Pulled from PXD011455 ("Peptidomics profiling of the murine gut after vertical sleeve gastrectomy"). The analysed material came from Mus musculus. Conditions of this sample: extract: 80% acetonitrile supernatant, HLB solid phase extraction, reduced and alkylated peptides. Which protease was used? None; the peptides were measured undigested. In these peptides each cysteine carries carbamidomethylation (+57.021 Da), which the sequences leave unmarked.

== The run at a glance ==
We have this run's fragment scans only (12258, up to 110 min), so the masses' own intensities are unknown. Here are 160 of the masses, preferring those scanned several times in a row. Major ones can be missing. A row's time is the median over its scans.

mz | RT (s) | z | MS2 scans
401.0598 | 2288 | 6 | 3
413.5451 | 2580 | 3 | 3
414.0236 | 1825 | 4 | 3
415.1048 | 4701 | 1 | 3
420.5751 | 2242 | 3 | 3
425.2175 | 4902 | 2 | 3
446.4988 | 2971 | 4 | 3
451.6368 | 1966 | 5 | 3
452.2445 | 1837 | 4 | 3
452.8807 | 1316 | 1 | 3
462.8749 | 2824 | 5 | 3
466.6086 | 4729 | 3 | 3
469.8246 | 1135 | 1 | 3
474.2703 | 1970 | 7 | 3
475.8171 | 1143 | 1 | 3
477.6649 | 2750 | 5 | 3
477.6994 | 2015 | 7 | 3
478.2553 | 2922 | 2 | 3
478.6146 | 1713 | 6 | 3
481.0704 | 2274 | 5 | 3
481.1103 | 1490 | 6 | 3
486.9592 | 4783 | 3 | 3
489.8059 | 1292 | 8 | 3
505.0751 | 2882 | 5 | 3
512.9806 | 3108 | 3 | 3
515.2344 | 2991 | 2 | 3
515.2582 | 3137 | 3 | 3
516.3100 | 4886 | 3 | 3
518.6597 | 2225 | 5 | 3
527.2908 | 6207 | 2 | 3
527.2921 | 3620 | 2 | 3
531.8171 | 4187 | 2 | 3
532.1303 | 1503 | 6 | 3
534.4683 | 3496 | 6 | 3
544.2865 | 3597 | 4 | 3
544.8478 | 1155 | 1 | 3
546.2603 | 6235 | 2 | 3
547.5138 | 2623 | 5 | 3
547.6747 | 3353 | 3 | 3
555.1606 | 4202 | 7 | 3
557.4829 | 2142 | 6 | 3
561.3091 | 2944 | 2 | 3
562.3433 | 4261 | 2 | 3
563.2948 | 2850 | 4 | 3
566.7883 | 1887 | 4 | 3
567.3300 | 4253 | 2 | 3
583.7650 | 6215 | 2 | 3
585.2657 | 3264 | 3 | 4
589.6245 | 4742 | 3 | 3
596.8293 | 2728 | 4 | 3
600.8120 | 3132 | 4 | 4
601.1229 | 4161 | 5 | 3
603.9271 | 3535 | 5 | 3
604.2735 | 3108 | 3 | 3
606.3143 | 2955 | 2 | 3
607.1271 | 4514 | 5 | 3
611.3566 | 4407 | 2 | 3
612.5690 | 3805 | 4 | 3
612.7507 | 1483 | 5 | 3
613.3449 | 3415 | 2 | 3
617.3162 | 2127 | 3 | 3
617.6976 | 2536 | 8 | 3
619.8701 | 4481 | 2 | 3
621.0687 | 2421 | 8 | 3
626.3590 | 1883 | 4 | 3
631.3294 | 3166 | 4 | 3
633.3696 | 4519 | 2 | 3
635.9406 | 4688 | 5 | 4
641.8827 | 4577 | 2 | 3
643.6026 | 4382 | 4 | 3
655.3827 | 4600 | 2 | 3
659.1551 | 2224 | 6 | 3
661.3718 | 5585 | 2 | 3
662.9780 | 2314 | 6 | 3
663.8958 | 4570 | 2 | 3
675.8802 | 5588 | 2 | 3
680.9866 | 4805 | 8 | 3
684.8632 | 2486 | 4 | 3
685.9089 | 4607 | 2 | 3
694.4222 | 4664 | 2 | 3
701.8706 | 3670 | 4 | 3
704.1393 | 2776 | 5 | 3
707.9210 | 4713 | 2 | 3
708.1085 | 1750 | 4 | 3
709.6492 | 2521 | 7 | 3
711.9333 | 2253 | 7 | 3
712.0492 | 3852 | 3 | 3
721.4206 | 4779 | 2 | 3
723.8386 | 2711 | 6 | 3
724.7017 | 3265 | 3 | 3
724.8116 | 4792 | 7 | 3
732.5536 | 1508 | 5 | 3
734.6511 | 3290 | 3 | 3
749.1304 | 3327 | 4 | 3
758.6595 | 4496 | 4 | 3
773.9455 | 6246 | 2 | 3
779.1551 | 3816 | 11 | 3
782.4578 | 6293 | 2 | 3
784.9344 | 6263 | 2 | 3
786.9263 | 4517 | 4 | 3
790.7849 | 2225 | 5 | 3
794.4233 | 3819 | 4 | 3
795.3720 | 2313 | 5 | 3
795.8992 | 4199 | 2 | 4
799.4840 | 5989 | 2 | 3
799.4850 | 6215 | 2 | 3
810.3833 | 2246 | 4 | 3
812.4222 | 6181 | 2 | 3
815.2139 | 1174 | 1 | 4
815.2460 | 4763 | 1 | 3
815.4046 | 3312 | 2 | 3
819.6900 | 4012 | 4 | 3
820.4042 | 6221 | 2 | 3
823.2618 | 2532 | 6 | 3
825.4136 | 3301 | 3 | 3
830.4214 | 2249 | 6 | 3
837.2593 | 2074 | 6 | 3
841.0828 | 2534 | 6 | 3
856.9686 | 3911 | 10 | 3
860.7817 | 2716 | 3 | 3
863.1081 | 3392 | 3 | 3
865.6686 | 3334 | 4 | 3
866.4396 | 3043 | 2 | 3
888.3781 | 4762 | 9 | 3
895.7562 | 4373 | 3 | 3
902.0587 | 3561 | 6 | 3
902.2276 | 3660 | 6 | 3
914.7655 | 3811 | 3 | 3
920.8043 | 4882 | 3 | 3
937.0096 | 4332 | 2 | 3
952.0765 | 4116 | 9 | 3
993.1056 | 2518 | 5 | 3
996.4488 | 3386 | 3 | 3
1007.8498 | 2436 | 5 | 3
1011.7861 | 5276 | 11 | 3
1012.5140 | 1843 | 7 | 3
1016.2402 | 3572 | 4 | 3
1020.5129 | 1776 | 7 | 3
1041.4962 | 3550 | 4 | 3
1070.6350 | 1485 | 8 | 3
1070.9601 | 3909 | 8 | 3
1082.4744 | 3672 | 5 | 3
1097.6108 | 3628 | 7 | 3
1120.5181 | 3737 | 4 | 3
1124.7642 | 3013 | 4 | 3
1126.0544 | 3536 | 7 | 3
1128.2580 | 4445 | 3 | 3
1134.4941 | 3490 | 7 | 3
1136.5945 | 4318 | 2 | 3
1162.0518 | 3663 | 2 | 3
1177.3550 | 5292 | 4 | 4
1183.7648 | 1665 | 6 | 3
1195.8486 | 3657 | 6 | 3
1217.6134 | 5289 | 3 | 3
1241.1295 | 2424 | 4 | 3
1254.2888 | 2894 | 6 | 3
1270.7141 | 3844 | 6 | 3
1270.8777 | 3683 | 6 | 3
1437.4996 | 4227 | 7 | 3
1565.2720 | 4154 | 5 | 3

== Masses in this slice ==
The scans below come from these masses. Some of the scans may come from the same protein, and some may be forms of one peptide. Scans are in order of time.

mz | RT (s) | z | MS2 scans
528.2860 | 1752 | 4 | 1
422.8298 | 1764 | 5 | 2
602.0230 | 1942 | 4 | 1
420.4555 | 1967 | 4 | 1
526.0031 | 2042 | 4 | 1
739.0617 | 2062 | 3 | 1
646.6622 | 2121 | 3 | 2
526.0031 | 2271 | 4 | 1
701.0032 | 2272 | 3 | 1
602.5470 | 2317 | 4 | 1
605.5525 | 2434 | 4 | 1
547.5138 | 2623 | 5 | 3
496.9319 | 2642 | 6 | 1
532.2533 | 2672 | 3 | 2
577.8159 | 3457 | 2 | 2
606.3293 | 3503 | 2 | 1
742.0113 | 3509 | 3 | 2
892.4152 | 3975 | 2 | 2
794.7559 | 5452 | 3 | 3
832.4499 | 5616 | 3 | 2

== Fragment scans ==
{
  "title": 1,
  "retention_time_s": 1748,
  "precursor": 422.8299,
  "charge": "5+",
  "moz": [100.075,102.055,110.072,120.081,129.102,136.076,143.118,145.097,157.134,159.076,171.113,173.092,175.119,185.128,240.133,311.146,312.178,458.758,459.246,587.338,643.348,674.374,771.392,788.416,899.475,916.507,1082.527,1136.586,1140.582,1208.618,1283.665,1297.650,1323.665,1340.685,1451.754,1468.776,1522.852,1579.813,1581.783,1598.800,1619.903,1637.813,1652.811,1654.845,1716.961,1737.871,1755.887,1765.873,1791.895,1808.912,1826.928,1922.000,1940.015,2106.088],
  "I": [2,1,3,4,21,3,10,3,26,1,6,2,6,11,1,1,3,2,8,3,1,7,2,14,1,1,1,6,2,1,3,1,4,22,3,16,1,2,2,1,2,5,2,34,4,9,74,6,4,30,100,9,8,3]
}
Possible sequences:
1. VALATGEKGFGYKNSKFHR [99%]
Peak assignments:
m/z 1826.928: y16
m/z 1755.887: y15
m/z 1654.845: y14
m/z 1808.912: y16-18
m/z 157.134: int. AL-28
m/z 1340.685: y11
m/z 1468.776: y12
m/z 788.416: y6
m/z 185.128: int. AL
m/z 143.118: a2
m/z 1922.000: y17-18
m/z 1737.871: y15-18
m/z 1940.015: y17
m/z 459.246: y3
m/z 674.374: y5
m/z 175.119: y1
m/z 1136.586: y9
m/z 171.113: b2
m/z 1637.813: y14-17
m/z 120.081: immonium F
m/z 1323.665: y11-17
m/z 1283.665: y10
m/z 1451.754: y12-17
m/z 110.072: immonium H
m/z 136.076: immonium Y
m/z 145.097: int. AT-28
m/z 587.338: y4
m/z 312.178: y2
m/z 771.392: y6-17
m/z 458.758: y7^2+
m/z 173.092: int. AT
m/z 1579.813: y13-18
m/z 159.076: int. TG
m/z 916.507: y7
m/z 899.475: y7-17
m/z 102.055: immonium E

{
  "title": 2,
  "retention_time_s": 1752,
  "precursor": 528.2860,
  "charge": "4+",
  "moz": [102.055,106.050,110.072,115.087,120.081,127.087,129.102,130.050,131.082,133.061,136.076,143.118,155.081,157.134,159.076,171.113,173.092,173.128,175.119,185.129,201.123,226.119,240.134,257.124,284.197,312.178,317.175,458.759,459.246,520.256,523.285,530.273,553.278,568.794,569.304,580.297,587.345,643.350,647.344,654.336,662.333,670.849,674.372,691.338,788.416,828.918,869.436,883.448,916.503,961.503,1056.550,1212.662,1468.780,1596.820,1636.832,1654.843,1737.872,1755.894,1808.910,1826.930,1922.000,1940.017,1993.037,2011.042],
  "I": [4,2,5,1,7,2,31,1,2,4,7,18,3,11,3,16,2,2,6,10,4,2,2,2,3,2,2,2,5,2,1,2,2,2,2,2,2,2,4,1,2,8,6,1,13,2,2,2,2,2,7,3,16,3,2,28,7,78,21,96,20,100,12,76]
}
Same neutral mass as scan 1, in a different charge state and at about the same time. Shared peaks include that scan's y6, y7, y7^2+, y12, y14, y15, y16 and y17.
Possible sequences:
1. VALATGEKGFGYKNSKFHR [99%]
Peak assignments:
m/z 1940.017: y17
m/z 1826.930: y16
m/z 1755.894: y15
m/z 2011.042: y18
m/z 1654.843: y14
m/z 1808.910: y16-18
m/z 1922.000: y17-18
m/z 143.118: a2
m/z 1468.780: y12
m/z 171.113: b2
m/z 788.416: y6
m/z 1993.037: y18-18
m/z 157.134: int. AL-28
m/z 185.129: int. AL
m/z 670.849: y11^2+
m/z 120.081: immonium F
m/z 136.076: immonium Y
m/z 1737.872: y15-18
m/z 674.372: y5
m/z 175.119: y1
m/z 459.246: y3
m/z 110.072: immonium H
m/z 647.344: y17^3+
m/z 102.055: immonium E
m/z 159.076: int. TG
m/z 155.081: int. AT-18
m/z 284.197: b3
m/z 131.082: int. TG-28
m/z 1636.832: y14-18
m/z 458.759: y7^2+
m/z 587.345: y4
m/z 961.503: y17-18^2+
m/z 662.333: y11-17^2+
m/z 173.092: int. AT
m/z 916.503: y7
m/z 312.178: y2

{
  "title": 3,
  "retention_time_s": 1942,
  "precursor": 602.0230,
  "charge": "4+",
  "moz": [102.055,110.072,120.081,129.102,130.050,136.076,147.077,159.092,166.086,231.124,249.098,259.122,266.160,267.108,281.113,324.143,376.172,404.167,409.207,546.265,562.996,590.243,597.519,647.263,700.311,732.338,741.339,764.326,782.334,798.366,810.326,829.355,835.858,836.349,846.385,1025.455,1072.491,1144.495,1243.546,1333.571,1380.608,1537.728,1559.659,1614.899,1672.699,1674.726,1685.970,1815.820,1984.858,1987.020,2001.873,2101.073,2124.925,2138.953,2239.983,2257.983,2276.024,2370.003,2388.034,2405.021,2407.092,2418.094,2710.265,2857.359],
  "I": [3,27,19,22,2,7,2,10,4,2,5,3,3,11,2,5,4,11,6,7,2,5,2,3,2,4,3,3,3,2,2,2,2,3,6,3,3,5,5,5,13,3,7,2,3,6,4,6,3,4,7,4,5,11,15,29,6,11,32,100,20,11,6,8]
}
Possible sequences:
1. (ac)-SHHWGYSKHNGPENWHKDF [99%]
Peak assignments:
m/z 2257.983: y18-18
m/z 110.072: immonium H
m/z 120.081: immonium F
m/z 2239.983: b18
m/z 1380.608: y11
m/z 267.108: b2
m/z 2138.953: y17
m/z 404.167: b3
m/z 159.092: immonium W
m/z 546.265: y4
m/z 136.076: immonium Y
m/z 2001.873: y16
m/z 1559.659: b13
m/z 1815.820: y15
m/z 409.207: y3
m/z 846.385: y6
m/z 2276.024: y18
m/z 1333.571: b11
m/z 1144.495: b9-18
m/z 1243.546: y10
m/z 249.098: b2-18
m/z 2124.925: b17
m/z 324.143: b5^2+
m/z 590.243: b4
m/z 166.086: y1
m/z 732.338: y5
m/z 376.172: a3
m/z 647.263: b5
m/z 266.160: int. KH
m/z 1984.858: y16-17
m/z 1072.491: y8
m/z 102.055: a1
m/z 1025.455: b8
m/z 782.334: a6
m/z 597.519: precursor-18^4+
m/z 798.366: y13^2+
m/z 130.050: b1
m/z 829.355: y6-17
m/z 281.113: y2
m/z 810.326: b6

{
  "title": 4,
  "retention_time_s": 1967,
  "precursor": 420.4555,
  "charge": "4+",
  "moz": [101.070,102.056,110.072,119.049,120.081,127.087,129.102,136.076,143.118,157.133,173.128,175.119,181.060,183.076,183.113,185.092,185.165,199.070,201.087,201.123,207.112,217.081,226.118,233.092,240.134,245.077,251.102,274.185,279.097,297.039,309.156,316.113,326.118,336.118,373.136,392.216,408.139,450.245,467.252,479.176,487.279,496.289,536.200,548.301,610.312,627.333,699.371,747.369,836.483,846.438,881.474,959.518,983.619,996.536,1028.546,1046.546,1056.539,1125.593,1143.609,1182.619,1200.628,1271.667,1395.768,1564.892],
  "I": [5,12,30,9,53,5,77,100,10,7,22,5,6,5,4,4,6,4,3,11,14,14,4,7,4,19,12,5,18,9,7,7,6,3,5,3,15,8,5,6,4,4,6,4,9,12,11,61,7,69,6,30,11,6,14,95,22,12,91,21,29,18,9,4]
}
Possible sequences:
1. YDEAGPSIVHRKCF [99%]
Peak assignments:
m/z 136.076: immonium Y
m/z 1046.546: y8
m/z 1143.609: y9
m/z 846.438: y6
m/z 747.369: y5
m/z 120.081: immonium F
m/z 959.518: y7
m/z 110.072: immonium H
m/z 1200.628: y10
m/z 173.128: int. SI-28
m/z 1182.619: y10-18
m/z 245.077: int. DE
m/z 279.097: b2
m/z 1271.667: y11
m/z 408.139: b3
m/z 217.081: int. DE-28
m/z 1028.546: y8-18
m/z 1125.593: y9-18
m/z 102.056: immonium E
m/z 251.102: a2
m/z 627.333: y11-18^2+
m/z 201.123: int. SI
m/z 610.312: y4
m/z 316.113: int. DEA
m/z 536.200: b5
m/z 326.118: y2
m/z 479.176: b4
m/z 183.076: int. EA-18
m/z 373.136: int. DEAG
m/z 183.113: int. SI-18
m/z 226.118: int. AGP
m/z 185.092: int. PS
m/z 201.087: int. EA

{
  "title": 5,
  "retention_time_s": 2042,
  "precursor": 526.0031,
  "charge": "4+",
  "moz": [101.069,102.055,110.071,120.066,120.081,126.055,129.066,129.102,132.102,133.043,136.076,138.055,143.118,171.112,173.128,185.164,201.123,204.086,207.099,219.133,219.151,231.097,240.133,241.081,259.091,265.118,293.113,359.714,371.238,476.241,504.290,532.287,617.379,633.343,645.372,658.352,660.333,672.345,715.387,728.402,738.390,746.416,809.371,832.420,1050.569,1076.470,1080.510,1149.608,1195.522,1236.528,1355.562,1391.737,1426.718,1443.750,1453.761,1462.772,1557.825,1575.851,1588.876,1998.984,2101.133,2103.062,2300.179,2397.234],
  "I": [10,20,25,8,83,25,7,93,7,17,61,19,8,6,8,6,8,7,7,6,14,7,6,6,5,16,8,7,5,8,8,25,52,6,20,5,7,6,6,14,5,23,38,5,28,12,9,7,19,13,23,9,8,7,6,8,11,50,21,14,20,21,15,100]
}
Possible sequences:
1. FVREITCDEGCQKMKVT [99%]
Peak assignments:
m/z 120.081: immonium F
m/z 532.287: b4
m/z 746.416: b6
m/z 1355.562: y11
m/z 102.055: y1-18
m/z 645.372: b5
m/z 1195.522: y10
m/z 133.043: immonium C(cam)
m/z 728.402: b6-18
m/z 219.151: a2
m/z 101.069: immonium Q
m/z 1080.510: y9
m/z 201.123: y2-18
m/z 120.066: y1
m/z 476.241: y8^2+
m/z 504.290: a4
m/z 219.133: y2

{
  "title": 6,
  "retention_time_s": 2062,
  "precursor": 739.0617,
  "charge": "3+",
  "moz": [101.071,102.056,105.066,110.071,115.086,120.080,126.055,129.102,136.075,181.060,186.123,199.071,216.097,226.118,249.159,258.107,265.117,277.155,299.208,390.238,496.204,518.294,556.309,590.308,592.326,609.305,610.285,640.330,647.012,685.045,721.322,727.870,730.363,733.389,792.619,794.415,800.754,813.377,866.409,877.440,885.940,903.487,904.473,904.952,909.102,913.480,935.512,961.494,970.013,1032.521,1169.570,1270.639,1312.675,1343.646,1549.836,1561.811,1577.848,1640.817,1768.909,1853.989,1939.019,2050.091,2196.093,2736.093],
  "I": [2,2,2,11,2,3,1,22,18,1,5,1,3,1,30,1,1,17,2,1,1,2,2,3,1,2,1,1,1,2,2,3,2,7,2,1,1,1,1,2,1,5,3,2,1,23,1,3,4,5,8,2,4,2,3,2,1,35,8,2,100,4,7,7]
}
Possible sequences:
1. YILGKGEALTHEQKERLTE [99%]
Peak assignments:
m/z 1939.019: y17
m/z 1640.817: y14
m/z 249.159: a2
m/z 913.480: y16^2+
m/z 136.075: immonium Y
m/z 277.155: b2
m/z 110.071: immonium H
m/z 1768.909: y15
m/z 1169.570: y9
m/z 733.389: precursor-17^3+
m/z 1032.521: y8
m/z 186.123: int. GK
m/z 903.487: y7
m/z 970.013: y17^2+
m/z 1312.675: b12
m/z 2050.091: b18-18
m/z 904.473: y16-18^2+
m/z 727.870: y12^2+
m/z 961.494: y17-17^2+
m/z 299.208: int. LGK
m/z 102.056: immonium E
m/z 518.294: y4
m/z 101.071: immonium Q
m/z 904.952: y16-17^2+
m/z 1853.989: b16
m/z 1270.639: y10
m/z 647.012: y17^3+
m/z 390.238: b3
m/z 258.107: int. EQ
m/z 592.326: b11^2+

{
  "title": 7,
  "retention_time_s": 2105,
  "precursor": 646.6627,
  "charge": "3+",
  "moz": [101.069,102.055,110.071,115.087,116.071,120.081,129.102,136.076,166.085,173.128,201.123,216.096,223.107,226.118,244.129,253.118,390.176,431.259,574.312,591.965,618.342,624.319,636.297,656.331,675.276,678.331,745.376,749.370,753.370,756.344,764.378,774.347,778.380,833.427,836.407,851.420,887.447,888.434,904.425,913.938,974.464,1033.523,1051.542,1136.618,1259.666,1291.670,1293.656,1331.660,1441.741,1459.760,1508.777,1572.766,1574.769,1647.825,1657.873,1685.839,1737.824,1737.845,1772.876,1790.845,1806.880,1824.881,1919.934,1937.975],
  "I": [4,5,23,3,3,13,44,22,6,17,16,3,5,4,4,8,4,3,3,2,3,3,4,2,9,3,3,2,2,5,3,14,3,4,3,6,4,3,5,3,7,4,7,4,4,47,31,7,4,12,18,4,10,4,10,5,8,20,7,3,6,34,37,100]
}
Possible sequences:
1. ISYDKAASKSIVNNGHSF [99%]
Peak assignments:
m/z 1824.881: y17
m/z 110.071: immonium H
m/z 136.076: immonium Y
m/z 1737.845: y16
m/z 173.128: a2
m/z 201.123: b2
m/z 774.347: y7
m/z 120.081: immonium F
m/z 1459.760: y14
m/z 1574.769: y15
m/z 675.276: y6
m/z 253.118: y2
m/z 1772.876: b17
m/z 1051.542: b10
m/z 1331.660: y13
m/z 974.464: y9
m/z 1806.880: y17-18
m/z 166.085: y1
m/z 756.344: y7-18
m/z 904.425: y17-17^2+
m/z 1685.839: b16
m/z 1441.741: y14-18
m/z 244.129: int. DK
m/z 887.447: y8
m/z 1033.523: b10-18
m/z 390.176: y3
m/z 836.407: b8
m/z 678.331: b6
m/z 749.370: b7

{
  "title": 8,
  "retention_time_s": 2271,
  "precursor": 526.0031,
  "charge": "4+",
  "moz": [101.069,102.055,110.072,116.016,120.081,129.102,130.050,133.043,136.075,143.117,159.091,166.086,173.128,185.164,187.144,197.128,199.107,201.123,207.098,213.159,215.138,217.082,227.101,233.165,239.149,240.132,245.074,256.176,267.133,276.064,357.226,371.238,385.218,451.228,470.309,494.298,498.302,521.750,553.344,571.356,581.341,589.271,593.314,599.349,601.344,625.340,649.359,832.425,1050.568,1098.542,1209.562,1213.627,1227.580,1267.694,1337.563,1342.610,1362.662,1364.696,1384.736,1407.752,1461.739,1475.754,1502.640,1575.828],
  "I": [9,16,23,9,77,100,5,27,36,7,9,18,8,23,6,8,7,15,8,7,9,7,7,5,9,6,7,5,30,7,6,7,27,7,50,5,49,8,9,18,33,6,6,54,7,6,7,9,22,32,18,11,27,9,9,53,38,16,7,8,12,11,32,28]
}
Possible sequences:
1. VREITCDEGCQKMKVTF [99%]
Peak assignments:
m/z 120.081: b2-17^2+
m/z 599.349: b5
m/z 1342.610: y11
m/z 470.309: a4
m/z 498.302: b4
m/z 581.341: b5-18
m/z 1502.640: y12
m/z 1098.542: y9
m/z 267.133: y2
m/z 133.043: immonium C(cam)
m/z 1227.580: y10
m/z 385.218: b3
m/z 166.086: y1
m/z 571.356: a5
m/z 1209.562: y10-18
m/z 102.055: immonium E
m/z 201.123: int. VT
m/z 239.149: b2-17
m/z 215.138: int. IT
m/z 521.750: precursor-17^4+
m/z 173.128: int. VT-28
m/z 197.128: int. IT-18
m/z 276.064: int. CD
m/z 217.082: int. DE-28
m/z 245.074: int. DE
m/z 625.340: y5
m/z 187.144: int. IT-28
m/z 357.226: a3
m/z 256.176: b2
m/z 494.298: y4

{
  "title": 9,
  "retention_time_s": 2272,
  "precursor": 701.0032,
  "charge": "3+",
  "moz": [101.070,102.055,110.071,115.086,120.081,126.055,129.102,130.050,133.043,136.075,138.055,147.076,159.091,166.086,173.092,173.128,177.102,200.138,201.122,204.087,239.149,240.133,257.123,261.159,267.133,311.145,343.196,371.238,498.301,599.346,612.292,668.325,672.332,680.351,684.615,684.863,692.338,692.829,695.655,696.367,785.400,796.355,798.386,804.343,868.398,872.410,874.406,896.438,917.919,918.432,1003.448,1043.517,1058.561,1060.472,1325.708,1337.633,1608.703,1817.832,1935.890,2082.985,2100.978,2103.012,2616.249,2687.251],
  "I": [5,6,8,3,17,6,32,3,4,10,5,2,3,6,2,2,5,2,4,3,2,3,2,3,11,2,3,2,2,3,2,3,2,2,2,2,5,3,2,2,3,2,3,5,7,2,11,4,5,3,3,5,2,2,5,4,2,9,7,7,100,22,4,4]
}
The same neutral mass as scan 8, at another charge and at about the same time. Recurring here: scan 8's b4, b5, y1 and y2.
Possible sequences:
1. VREITCDEGCQKMKVTF [99%]
Peak assignments:
m/z 2100.978: precursor
m/z 120.081: b2-17^2+
m/z 874.406: b7
m/z 267.133: y2
m/z 1817.832: b15-17
m/z 868.398: b14^2+
m/z 1935.890: b16
m/z 102.055: immonium E
m/z 166.086: y1
m/z 101.070: immonium Q
m/z 804.343: b13^2+
m/z 917.919: b15^2+
m/z 133.043: immonium C(cam)
m/z 599.346: b5
m/z 1003.448: b8
m/z 498.301: b4
m/z 1060.472: b9
m/z 239.149: b2-17

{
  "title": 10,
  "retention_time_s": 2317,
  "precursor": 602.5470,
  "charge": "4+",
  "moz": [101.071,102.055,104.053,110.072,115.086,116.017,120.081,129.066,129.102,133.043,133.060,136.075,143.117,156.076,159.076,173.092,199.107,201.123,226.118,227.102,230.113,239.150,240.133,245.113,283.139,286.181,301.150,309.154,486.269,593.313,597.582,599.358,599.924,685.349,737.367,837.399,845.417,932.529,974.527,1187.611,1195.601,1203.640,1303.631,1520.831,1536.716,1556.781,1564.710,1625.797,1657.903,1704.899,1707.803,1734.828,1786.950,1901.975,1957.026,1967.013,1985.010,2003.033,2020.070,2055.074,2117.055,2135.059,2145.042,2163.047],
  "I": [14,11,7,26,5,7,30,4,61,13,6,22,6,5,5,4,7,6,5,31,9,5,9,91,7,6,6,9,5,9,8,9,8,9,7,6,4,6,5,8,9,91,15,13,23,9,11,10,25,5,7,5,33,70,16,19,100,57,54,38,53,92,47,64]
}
Possible sequences:
1. ATQKGIPAGNLRELAHEDTCPE [90%]
Peak assignments:
m/z 1985.010: b19-18
m/z 2135.059: a20
m/z 245.113: y2
m/z 1901.975: b18
m/z 2163.047: b20
m/z 2003.033: b19
m/z 2145.042: b20-18
m/z 1786.950: b17
m/z 227.102: y2-18
m/z 110.072: immonium H
m/z 1657.903: b16
m/z 101.071: immonium Q
m/z 133.043: immonium C(cam)
m/z 1520.831: b15
m/z 102.055: immonium E
m/z 599.358: b6
m/z 230.113: int. TQ
m/z 283.139: b3-18
m/z 301.150: b3
m/z 226.118: int. PAG
m/z 486.269: b5
m/z 173.092: b2
m/z 129.066: int. AG

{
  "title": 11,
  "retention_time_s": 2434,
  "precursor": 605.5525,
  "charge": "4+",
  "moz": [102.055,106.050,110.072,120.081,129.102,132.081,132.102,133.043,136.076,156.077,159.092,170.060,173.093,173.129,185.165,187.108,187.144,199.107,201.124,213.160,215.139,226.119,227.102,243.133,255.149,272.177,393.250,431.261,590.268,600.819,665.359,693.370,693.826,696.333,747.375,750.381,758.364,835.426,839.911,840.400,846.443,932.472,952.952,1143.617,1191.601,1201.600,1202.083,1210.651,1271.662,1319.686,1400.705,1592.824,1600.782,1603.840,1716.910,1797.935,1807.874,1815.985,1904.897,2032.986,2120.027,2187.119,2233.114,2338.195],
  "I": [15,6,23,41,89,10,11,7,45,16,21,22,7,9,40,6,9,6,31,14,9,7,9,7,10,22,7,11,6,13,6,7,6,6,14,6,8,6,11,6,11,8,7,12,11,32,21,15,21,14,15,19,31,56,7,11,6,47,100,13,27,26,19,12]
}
Relative to scan 4, this peptide measures about 740.39 Da heavier. Shared peaks include scan 4's y5, y6, y9 and y11.
Possible sequences:
1. WISKPEYDEAGPSIVHRKCF [99%]
Peak assignments:
m/z 1904.897: y16
m/z 136.076: immonium Y
m/z 120.081: immonium F
m/z 2120.027: y18
m/z 110.072: immonium H
m/z 272.177: a2
m/z 159.092: immonium W
m/z 1271.662: y11
m/z 2233.114: y19
m/z 1400.705: y12
m/z 102.055: immonium E
m/z 747.375: y5
m/z 600.819: y10^2+
m/z 2032.986: y17
m/z 1143.617: y9
m/z 839.911: y14^2+
m/z 846.443: y6
m/z 758.364: y13^2+
m/z 133.043: immonium C(cam)
m/z 952.952: y16^2+
m/z 226.119: int. AGP
m/z 1807.874: y15

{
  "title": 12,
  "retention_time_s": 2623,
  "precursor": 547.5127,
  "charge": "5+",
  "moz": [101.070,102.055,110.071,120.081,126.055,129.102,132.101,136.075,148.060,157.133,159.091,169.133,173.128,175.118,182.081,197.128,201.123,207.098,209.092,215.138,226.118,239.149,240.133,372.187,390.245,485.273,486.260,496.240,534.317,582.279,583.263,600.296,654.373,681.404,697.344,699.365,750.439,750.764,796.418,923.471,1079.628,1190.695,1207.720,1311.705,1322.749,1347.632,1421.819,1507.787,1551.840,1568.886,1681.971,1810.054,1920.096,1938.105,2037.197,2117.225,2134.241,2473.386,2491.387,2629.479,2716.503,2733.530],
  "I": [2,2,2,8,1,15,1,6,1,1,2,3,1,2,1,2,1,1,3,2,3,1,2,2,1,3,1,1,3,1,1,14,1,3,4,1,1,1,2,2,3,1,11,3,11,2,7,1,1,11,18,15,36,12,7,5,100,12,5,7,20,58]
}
Possible sequences:
1. NKELDPVQKLFVDKIREYKSKR [98%]
Peak assignments:
m/z 2134.241: y17
m/z 2733.530: precursor
m/z 1920.096: y15-18
m/z 1681.971: y13
m/z 1810.054: y14
m/z 600.296: b5
m/z 2473.386: y20-18
m/z 1207.720: y9
m/z 1568.886: y12
m/z 1322.749: y10
m/z 120.081: immonium F
m/z 2037.197: y16
m/z 1421.819: y11
m/z 136.075: immonium Y
m/z 2117.225: y17-17
m/z 2491.387: y20
m/z 697.344: b6
m/z 485.273: b4
m/z 169.133: int. PV-28
m/z 226.118: b2-17
m/z 1079.628: y8
m/z 681.404: y5
m/z 175.118: y1
m/z 197.128: int. PV
m/z 102.055: immonium E
m/z 796.418: b7
m/z 101.070: immonium Q
m/z 372.187: b3
m/z 390.245: y3
m/z 1190.695: y9-17

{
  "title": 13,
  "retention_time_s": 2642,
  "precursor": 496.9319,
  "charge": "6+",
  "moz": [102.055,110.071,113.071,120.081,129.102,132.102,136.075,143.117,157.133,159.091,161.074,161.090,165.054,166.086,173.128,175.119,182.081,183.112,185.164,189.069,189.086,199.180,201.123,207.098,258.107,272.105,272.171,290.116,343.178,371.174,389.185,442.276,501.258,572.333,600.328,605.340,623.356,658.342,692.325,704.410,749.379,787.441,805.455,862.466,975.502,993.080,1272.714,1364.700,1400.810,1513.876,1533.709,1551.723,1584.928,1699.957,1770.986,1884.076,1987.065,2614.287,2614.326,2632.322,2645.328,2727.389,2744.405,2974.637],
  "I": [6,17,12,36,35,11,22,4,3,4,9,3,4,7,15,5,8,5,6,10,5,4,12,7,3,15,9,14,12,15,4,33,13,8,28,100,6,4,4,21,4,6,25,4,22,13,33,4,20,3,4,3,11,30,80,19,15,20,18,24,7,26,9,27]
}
Possible sequences: not identified

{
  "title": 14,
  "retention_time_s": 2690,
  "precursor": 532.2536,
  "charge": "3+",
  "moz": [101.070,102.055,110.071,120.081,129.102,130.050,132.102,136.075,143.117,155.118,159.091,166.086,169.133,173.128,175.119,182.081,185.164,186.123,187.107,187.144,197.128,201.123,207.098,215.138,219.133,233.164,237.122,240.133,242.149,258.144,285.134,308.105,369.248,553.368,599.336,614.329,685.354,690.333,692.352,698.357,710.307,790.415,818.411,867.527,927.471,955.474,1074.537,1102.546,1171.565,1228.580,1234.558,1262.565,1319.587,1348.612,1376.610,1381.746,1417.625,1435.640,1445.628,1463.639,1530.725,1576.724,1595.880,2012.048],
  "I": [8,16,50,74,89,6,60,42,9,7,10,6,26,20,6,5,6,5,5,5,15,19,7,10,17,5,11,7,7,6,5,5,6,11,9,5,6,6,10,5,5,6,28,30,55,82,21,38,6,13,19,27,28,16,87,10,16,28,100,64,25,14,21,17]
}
Possible sequences:
1. LQDRTGFHFCGGSL [99%]
Peak assignments:
m/z 1445.628: b13-18
m/z 1376.610: b12
m/z 955.474: b8
m/z 120.081: immonium F
m/z 1463.639: b13
m/z 132.102: y1
m/z 927.471: a8
m/z 110.071: immonium H
m/z 1102.546: b9
m/z 818.411: b7
m/z 1435.640: a13
m/z 1319.587: b11
m/z 1262.565: b10
m/z 1074.537: a9
m/z 201.123: y2-18
m/z 219.133: y2
m/z 1348.612: a12
m/z 101.070: immonium Q
m/z 242.149: b2
m/z 258.144: y3-18
m/z 790.415: a7
m/z 285.134: int. FH
m/z 614.329: b5
m/z 308.105: int. FC

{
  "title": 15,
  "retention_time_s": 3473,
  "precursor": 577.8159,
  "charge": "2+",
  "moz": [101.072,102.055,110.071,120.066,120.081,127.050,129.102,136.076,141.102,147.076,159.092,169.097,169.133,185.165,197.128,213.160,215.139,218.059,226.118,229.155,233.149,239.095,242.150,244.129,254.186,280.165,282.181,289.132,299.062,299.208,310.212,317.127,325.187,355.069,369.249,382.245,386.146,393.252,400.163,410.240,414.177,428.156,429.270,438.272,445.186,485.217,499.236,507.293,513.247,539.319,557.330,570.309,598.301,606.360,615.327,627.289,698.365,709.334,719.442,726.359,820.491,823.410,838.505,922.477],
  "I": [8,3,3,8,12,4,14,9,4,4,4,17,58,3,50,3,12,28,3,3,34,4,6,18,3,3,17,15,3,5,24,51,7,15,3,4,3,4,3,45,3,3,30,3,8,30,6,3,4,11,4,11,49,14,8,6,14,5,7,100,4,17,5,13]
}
Possible sequences:
1. CGVPAIQPVLT [99%]
Peak assignments:
m/z 726.359: b7
m/z 169.133: int. VP-28
m/z 317.127: b3
m/z 197.128: int. VP
m/z 598.301: b6
m/z 410.240: int. PAIQ
m/z 233.149: y2
m/z 429.270: y4
m/z 485.217: b5
m/z 218.059: b2
m/z 310.212: int. PVL
m/z 169.097: int. PA
m/z 823.410: b8
m/z 282.181: int. PAI
m/z 289.132: a3
m/z 698.365: a7
m/z 606.360: int. PAIQPV
m/z 922.477: b9
m/z 215.139: y2-18
m/z 570.309: a6
m/z 539.319: y5-18
m/z 120.066: y1
m/z 101.072: immonium Q
m/z 325.187: int. QPV
m/z 242.150: int. IQ
m/z 709.334: b7-17
m/z 838.505: y8
m/z 557.330: y5
m/z 820.491: y8-18
m/z 141.102: int. PA-28
m/z 438.272: int. IQPV
m/z 102.055: y1-18
m/z 226.118: int. QP
m/z 213.160: int. VL
m/z 507.293: int. PAIQP
m/z 414.177: b4
m/z 185.165: int. VL-28

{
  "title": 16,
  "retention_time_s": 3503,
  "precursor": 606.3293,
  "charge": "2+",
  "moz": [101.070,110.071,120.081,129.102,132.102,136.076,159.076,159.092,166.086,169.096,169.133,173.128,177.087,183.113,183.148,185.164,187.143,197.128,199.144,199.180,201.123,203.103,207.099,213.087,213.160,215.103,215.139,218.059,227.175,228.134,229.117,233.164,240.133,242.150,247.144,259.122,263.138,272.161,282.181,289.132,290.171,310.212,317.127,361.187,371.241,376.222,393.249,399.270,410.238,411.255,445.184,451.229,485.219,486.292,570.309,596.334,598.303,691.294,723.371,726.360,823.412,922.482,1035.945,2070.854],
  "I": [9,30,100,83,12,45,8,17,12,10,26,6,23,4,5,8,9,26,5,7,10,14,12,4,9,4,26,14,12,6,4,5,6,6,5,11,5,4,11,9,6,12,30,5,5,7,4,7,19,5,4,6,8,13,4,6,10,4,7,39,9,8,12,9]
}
Relative to scan 15, the neutral mass is about 57.03 Da heavier. The peaks in common include scan 15's b2, b3, b5, b6, b7, b8 and b9. Shifted by that mass: scan 15's y1 to 177.087 (y2 here), y2 to 290.171 (y3 here), y4 to 486.292 (y5 here).
Possible sequences:
1. CGVPAIQPVLTG [99%]
Peak assignments:
m/z 726.360: b7
m/z 317.127: b3
m/z 177.087: y2
m/z 410.238: int. PAIQ
m/z 218.059: b2
m/z 486.292: y5
m/z 310.212: int. PVL
m/z 282.181: int. PAI
m/z 598.303: b6
m/z 823.412: b8
m/z 289.132: a3
m/z 101.070: immonium Q
m/z 922.482: b9
m/z 485.219: b5
m/z 159.076: y2-18
m/z 596.334: y6-18
m/z 290.171: y3
m/z 272.161: y3-18
m/z 570.309: a6

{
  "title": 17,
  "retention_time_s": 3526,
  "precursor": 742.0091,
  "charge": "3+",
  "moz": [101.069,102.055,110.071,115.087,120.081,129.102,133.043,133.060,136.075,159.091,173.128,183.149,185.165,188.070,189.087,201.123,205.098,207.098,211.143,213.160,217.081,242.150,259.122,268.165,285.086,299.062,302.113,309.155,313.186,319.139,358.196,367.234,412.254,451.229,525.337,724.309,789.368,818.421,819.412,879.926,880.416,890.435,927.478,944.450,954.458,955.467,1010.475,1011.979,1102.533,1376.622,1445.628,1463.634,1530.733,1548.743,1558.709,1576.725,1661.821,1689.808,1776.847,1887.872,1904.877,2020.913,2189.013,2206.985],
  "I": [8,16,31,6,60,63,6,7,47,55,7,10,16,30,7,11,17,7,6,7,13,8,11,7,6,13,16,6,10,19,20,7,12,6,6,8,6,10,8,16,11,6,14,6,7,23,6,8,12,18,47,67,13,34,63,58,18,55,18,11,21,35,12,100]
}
Against scan 14, this peptide measures about 629.27 Da heavier. Shared peaks include that scan's b2, b7, b8, b9, b12 and b13.
Possible sequences:
1. LQDRTGFHFCGGSLISENW [90%]
Peak assignments:
m/z 1463.634: b13
m/z 1558.709: b14-18
m/z 120.081: immonium F
m/z 1576.725: b14
m/z 1689.808: b15
m/z 159.091: immonium W
m/z 1445.628: b13-18
m/z 1548.743: a14
m/z 110.071: immonium H
m/z 955.467: b8
m/z 319.139: y2
m/z 1776.847: b16
m/z 1661.821: a15
m/z 1376.622: b12
m/z 205.098: y1
m/z 302.113: y2-17
m/z 102.055: immonium E
m/z 879.926: b16-18^2+
m/z 927.478: a8
m/z 217.081: int. SE
m/z 1102.533: b9
m/z 1887.872: b17-18
m/z 880.416: b16-17^2+
m/z 201.123: int. SL
m/z 818.421: b7
m/z 242.150: b2
m/z 189.087: int. SE-28
m/z 173.128: int. SL-28
m/z 1010.475: b18^2+
m/z 944.450: y9-18
m/z 133.043: immonium C(cam)

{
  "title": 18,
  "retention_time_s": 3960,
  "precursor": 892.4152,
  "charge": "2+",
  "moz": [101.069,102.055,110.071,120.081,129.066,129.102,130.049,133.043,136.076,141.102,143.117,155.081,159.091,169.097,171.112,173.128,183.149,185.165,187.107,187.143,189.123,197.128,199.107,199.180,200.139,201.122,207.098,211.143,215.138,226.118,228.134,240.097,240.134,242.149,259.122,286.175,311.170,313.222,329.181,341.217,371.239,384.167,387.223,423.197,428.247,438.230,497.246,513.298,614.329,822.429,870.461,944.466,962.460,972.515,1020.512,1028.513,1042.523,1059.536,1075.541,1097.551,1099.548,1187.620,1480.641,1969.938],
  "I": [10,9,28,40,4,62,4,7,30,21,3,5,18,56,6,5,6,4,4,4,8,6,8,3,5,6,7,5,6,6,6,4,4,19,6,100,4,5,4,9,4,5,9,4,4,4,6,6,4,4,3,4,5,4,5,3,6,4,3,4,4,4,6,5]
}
Possible sequences:
1. AGIVSWGSGFCSTSTPAV [90%]
Peak assignments:
m/z 286.175: y3
m/z 120.081: immonium F
m/z 242.149: b3
m/z 159.091: immonium W
m/z 341.217: b4
m/z 387.223: y4
m/z 189.123: y2
m/z 133.043: immonium C(cam)
m/z 171.112: y2-18
m/z 1480.641: b15-18
m/z 313.222: a4
m/z 129.066: b2
m/z 428.247: b5
m/z 614.329: b6
m/z 944.466: b10-18

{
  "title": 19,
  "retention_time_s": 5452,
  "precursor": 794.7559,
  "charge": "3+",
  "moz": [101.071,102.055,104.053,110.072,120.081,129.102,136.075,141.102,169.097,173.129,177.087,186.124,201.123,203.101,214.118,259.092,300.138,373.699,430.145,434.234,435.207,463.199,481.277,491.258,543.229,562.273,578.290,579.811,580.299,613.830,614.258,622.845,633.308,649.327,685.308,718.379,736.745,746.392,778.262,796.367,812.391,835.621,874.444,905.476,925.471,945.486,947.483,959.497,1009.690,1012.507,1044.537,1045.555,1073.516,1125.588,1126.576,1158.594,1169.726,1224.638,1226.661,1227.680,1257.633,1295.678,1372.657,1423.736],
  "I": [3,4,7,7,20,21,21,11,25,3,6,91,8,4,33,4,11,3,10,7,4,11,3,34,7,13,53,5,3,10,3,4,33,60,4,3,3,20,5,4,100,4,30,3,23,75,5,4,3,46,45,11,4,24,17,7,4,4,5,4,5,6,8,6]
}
Possible sequences:
1. NVPAMYVAIQAVLSLYASGRTTG [99%]
Peak assignments:
m/z 812.391: y8
m/z 186.124: a2
m/z 649.327: y7
m/z 578.290: y6
m/z 1012.507: y10
m/z 1044.537: b20-17^2+
m/z 491.258: y5
m/z 633.308: int. PAMYVA
m/z 214.118: b2
m/z 169.097: int. PA
m/z 1125.588: y11
m/z 925.471: y9
m/z 136.075: immonium Y
m/z 562.273: int. PAMYV
m/z 141.102: int. PA-28
m/z 300.138: int. PAM
m/z 463.199: int. PAMY
m/z 201.123: int. LS
m/z 1158.594: b11
m/z 104.053: immonium M
m/z 434.234: y4
m/z 177.087: y2
m/z 1423.736: y14
m/z 1295.678: y13
m/z 1224.638: y12
m/z 959.497: b9
m/z 203.101: int. TT
m/z 101.071: immonium Q
m/z 173.129: int. LS-28

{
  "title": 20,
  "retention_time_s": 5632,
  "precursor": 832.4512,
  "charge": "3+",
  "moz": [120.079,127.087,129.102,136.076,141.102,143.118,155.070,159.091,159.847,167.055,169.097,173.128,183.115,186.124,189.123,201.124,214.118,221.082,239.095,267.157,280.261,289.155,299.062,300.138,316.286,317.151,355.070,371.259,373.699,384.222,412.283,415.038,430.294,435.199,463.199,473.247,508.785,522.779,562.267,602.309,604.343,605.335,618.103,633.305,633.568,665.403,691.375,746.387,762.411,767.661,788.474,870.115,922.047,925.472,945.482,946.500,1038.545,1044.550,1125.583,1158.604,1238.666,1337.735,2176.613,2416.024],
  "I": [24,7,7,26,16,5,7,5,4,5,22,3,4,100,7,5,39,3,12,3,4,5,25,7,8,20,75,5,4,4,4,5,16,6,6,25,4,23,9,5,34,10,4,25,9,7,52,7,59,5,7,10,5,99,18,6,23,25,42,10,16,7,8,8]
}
Compared with scan 19, this peptide measures about 113.09 Da heavier. The peaks in common include scan 19's b2 and b11. Moved by the same mass: that scan's y5 to 604.343 (y6 here), y6 to 691.375 (y7 here), y7 to 762.411 (y8 here), y8 to 925.472 (y9 here), y9 to 1038.545 (y10 here).
Possible sequences:
1. NVPAMYVAIQAVLSLYASGRTTGI [90%]
Peak assignments:
m/z 186.124: a2
m/z 925.472: y9
m/z 762.411: y8
m/z 691.375: y7
m/z 1125.583: y11
m/z 214.118: b2
m/z 604.343: y6
m/z 136.076: immonium Y
m/z 633.305: int. PAMYVA
m/z 1044.550: b20-17^2+
m/z 1038.545: y10
m/z 169.097: int. PA
m/z 1238.666: y12
m/z 141.102: int. PA-28
m/z 1158.604: b11
m/z 562.267: int. PAMYV
m/z 1337.735: y13
m/z 189.123: y2
m/z 300.138: int. PAM
m/z 463.199: int. PAMY
m/z 201.124: int. LS
m/z 384.222: int. AIQA
m/z 173.128: int. LS-28

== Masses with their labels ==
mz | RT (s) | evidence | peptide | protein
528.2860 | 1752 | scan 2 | VALATGEKGFGYKNSKFHR | Ppib
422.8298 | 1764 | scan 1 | VALATGEKGFGYKNSKFHR | Ppib
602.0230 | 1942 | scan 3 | (ac)-SHHWGYSKHNGPENWHKDF | Ca2
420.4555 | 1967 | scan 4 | YDEAGPSIVHRKCF | Actg2 (or a close relative)
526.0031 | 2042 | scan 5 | FVREITCDEGCQKMKVT | Obp1b
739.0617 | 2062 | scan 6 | YILGKGEALTHEQKERLTE | Obp1b
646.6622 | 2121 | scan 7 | ISYDKAASKSIVNNGHSF | Ca2
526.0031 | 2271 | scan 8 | VREITCDEGCQKMKVTF | Obp1b
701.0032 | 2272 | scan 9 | VREITCDEGCQKMKVTF | Obp1b
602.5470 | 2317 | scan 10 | ATQKGIPAGNLRELAHEDTCPE | Obp1b
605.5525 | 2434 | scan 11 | WISKPEYDEAGPSIVHRKCF | Actg2
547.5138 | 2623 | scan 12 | NKELDPVQKLFVDKIREYKSKR | Atp5pf
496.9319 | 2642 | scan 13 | unknown | -
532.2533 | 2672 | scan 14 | LQDRTGFHFCGGSL | Ctrb1
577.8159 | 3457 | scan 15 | CGVPAIQPVLT | Ctrb1
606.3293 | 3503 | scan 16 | CGVPAIQPVLTG | Ctrb1
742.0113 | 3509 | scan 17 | LQDRTGFHFCGGSLISENW | Ctrb1
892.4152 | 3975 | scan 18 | AGIVSWGSGFCSTSTPAV | Ctrb1
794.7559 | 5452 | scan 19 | NVPAMYVAIQAVLSLYASGRTTG | Actg2 (or a close relative)
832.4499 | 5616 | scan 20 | NVPAMYVAIQAVLSLYASGRTTGI | Actg2 (or a close relative)

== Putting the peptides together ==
- Scans 3 and 7: 2 peptides of Carbonic anhydrase 2 (Ca2, P00920). These scans cover residues 2-20 and 49-66 of its 260 residues.
- Scans 4, 11, 19 and 20: 4 peptides of Actin, gamma-enteric smooth muscle (Actg2, P63268). These scans cover residues 129-152 and 357-376 of its 376 residues. 3 of the peptides could also come from a close relative.
- Scans 5, 6, 8, 9 and 10: 4 peptides of Odorant-binding protein 1b (Obp1b, A2AEP0). These scans cover residues 51-68, 130-148 and 150-171 of its 171 residues.
- Scans 14, 15, 16, 17 and 18: 5 peptides of Chymotrypsinogen B (Ctrb1, Q9CR35). These scans cover residues 19-30, 51-69 and 228-245 of its 263 residues.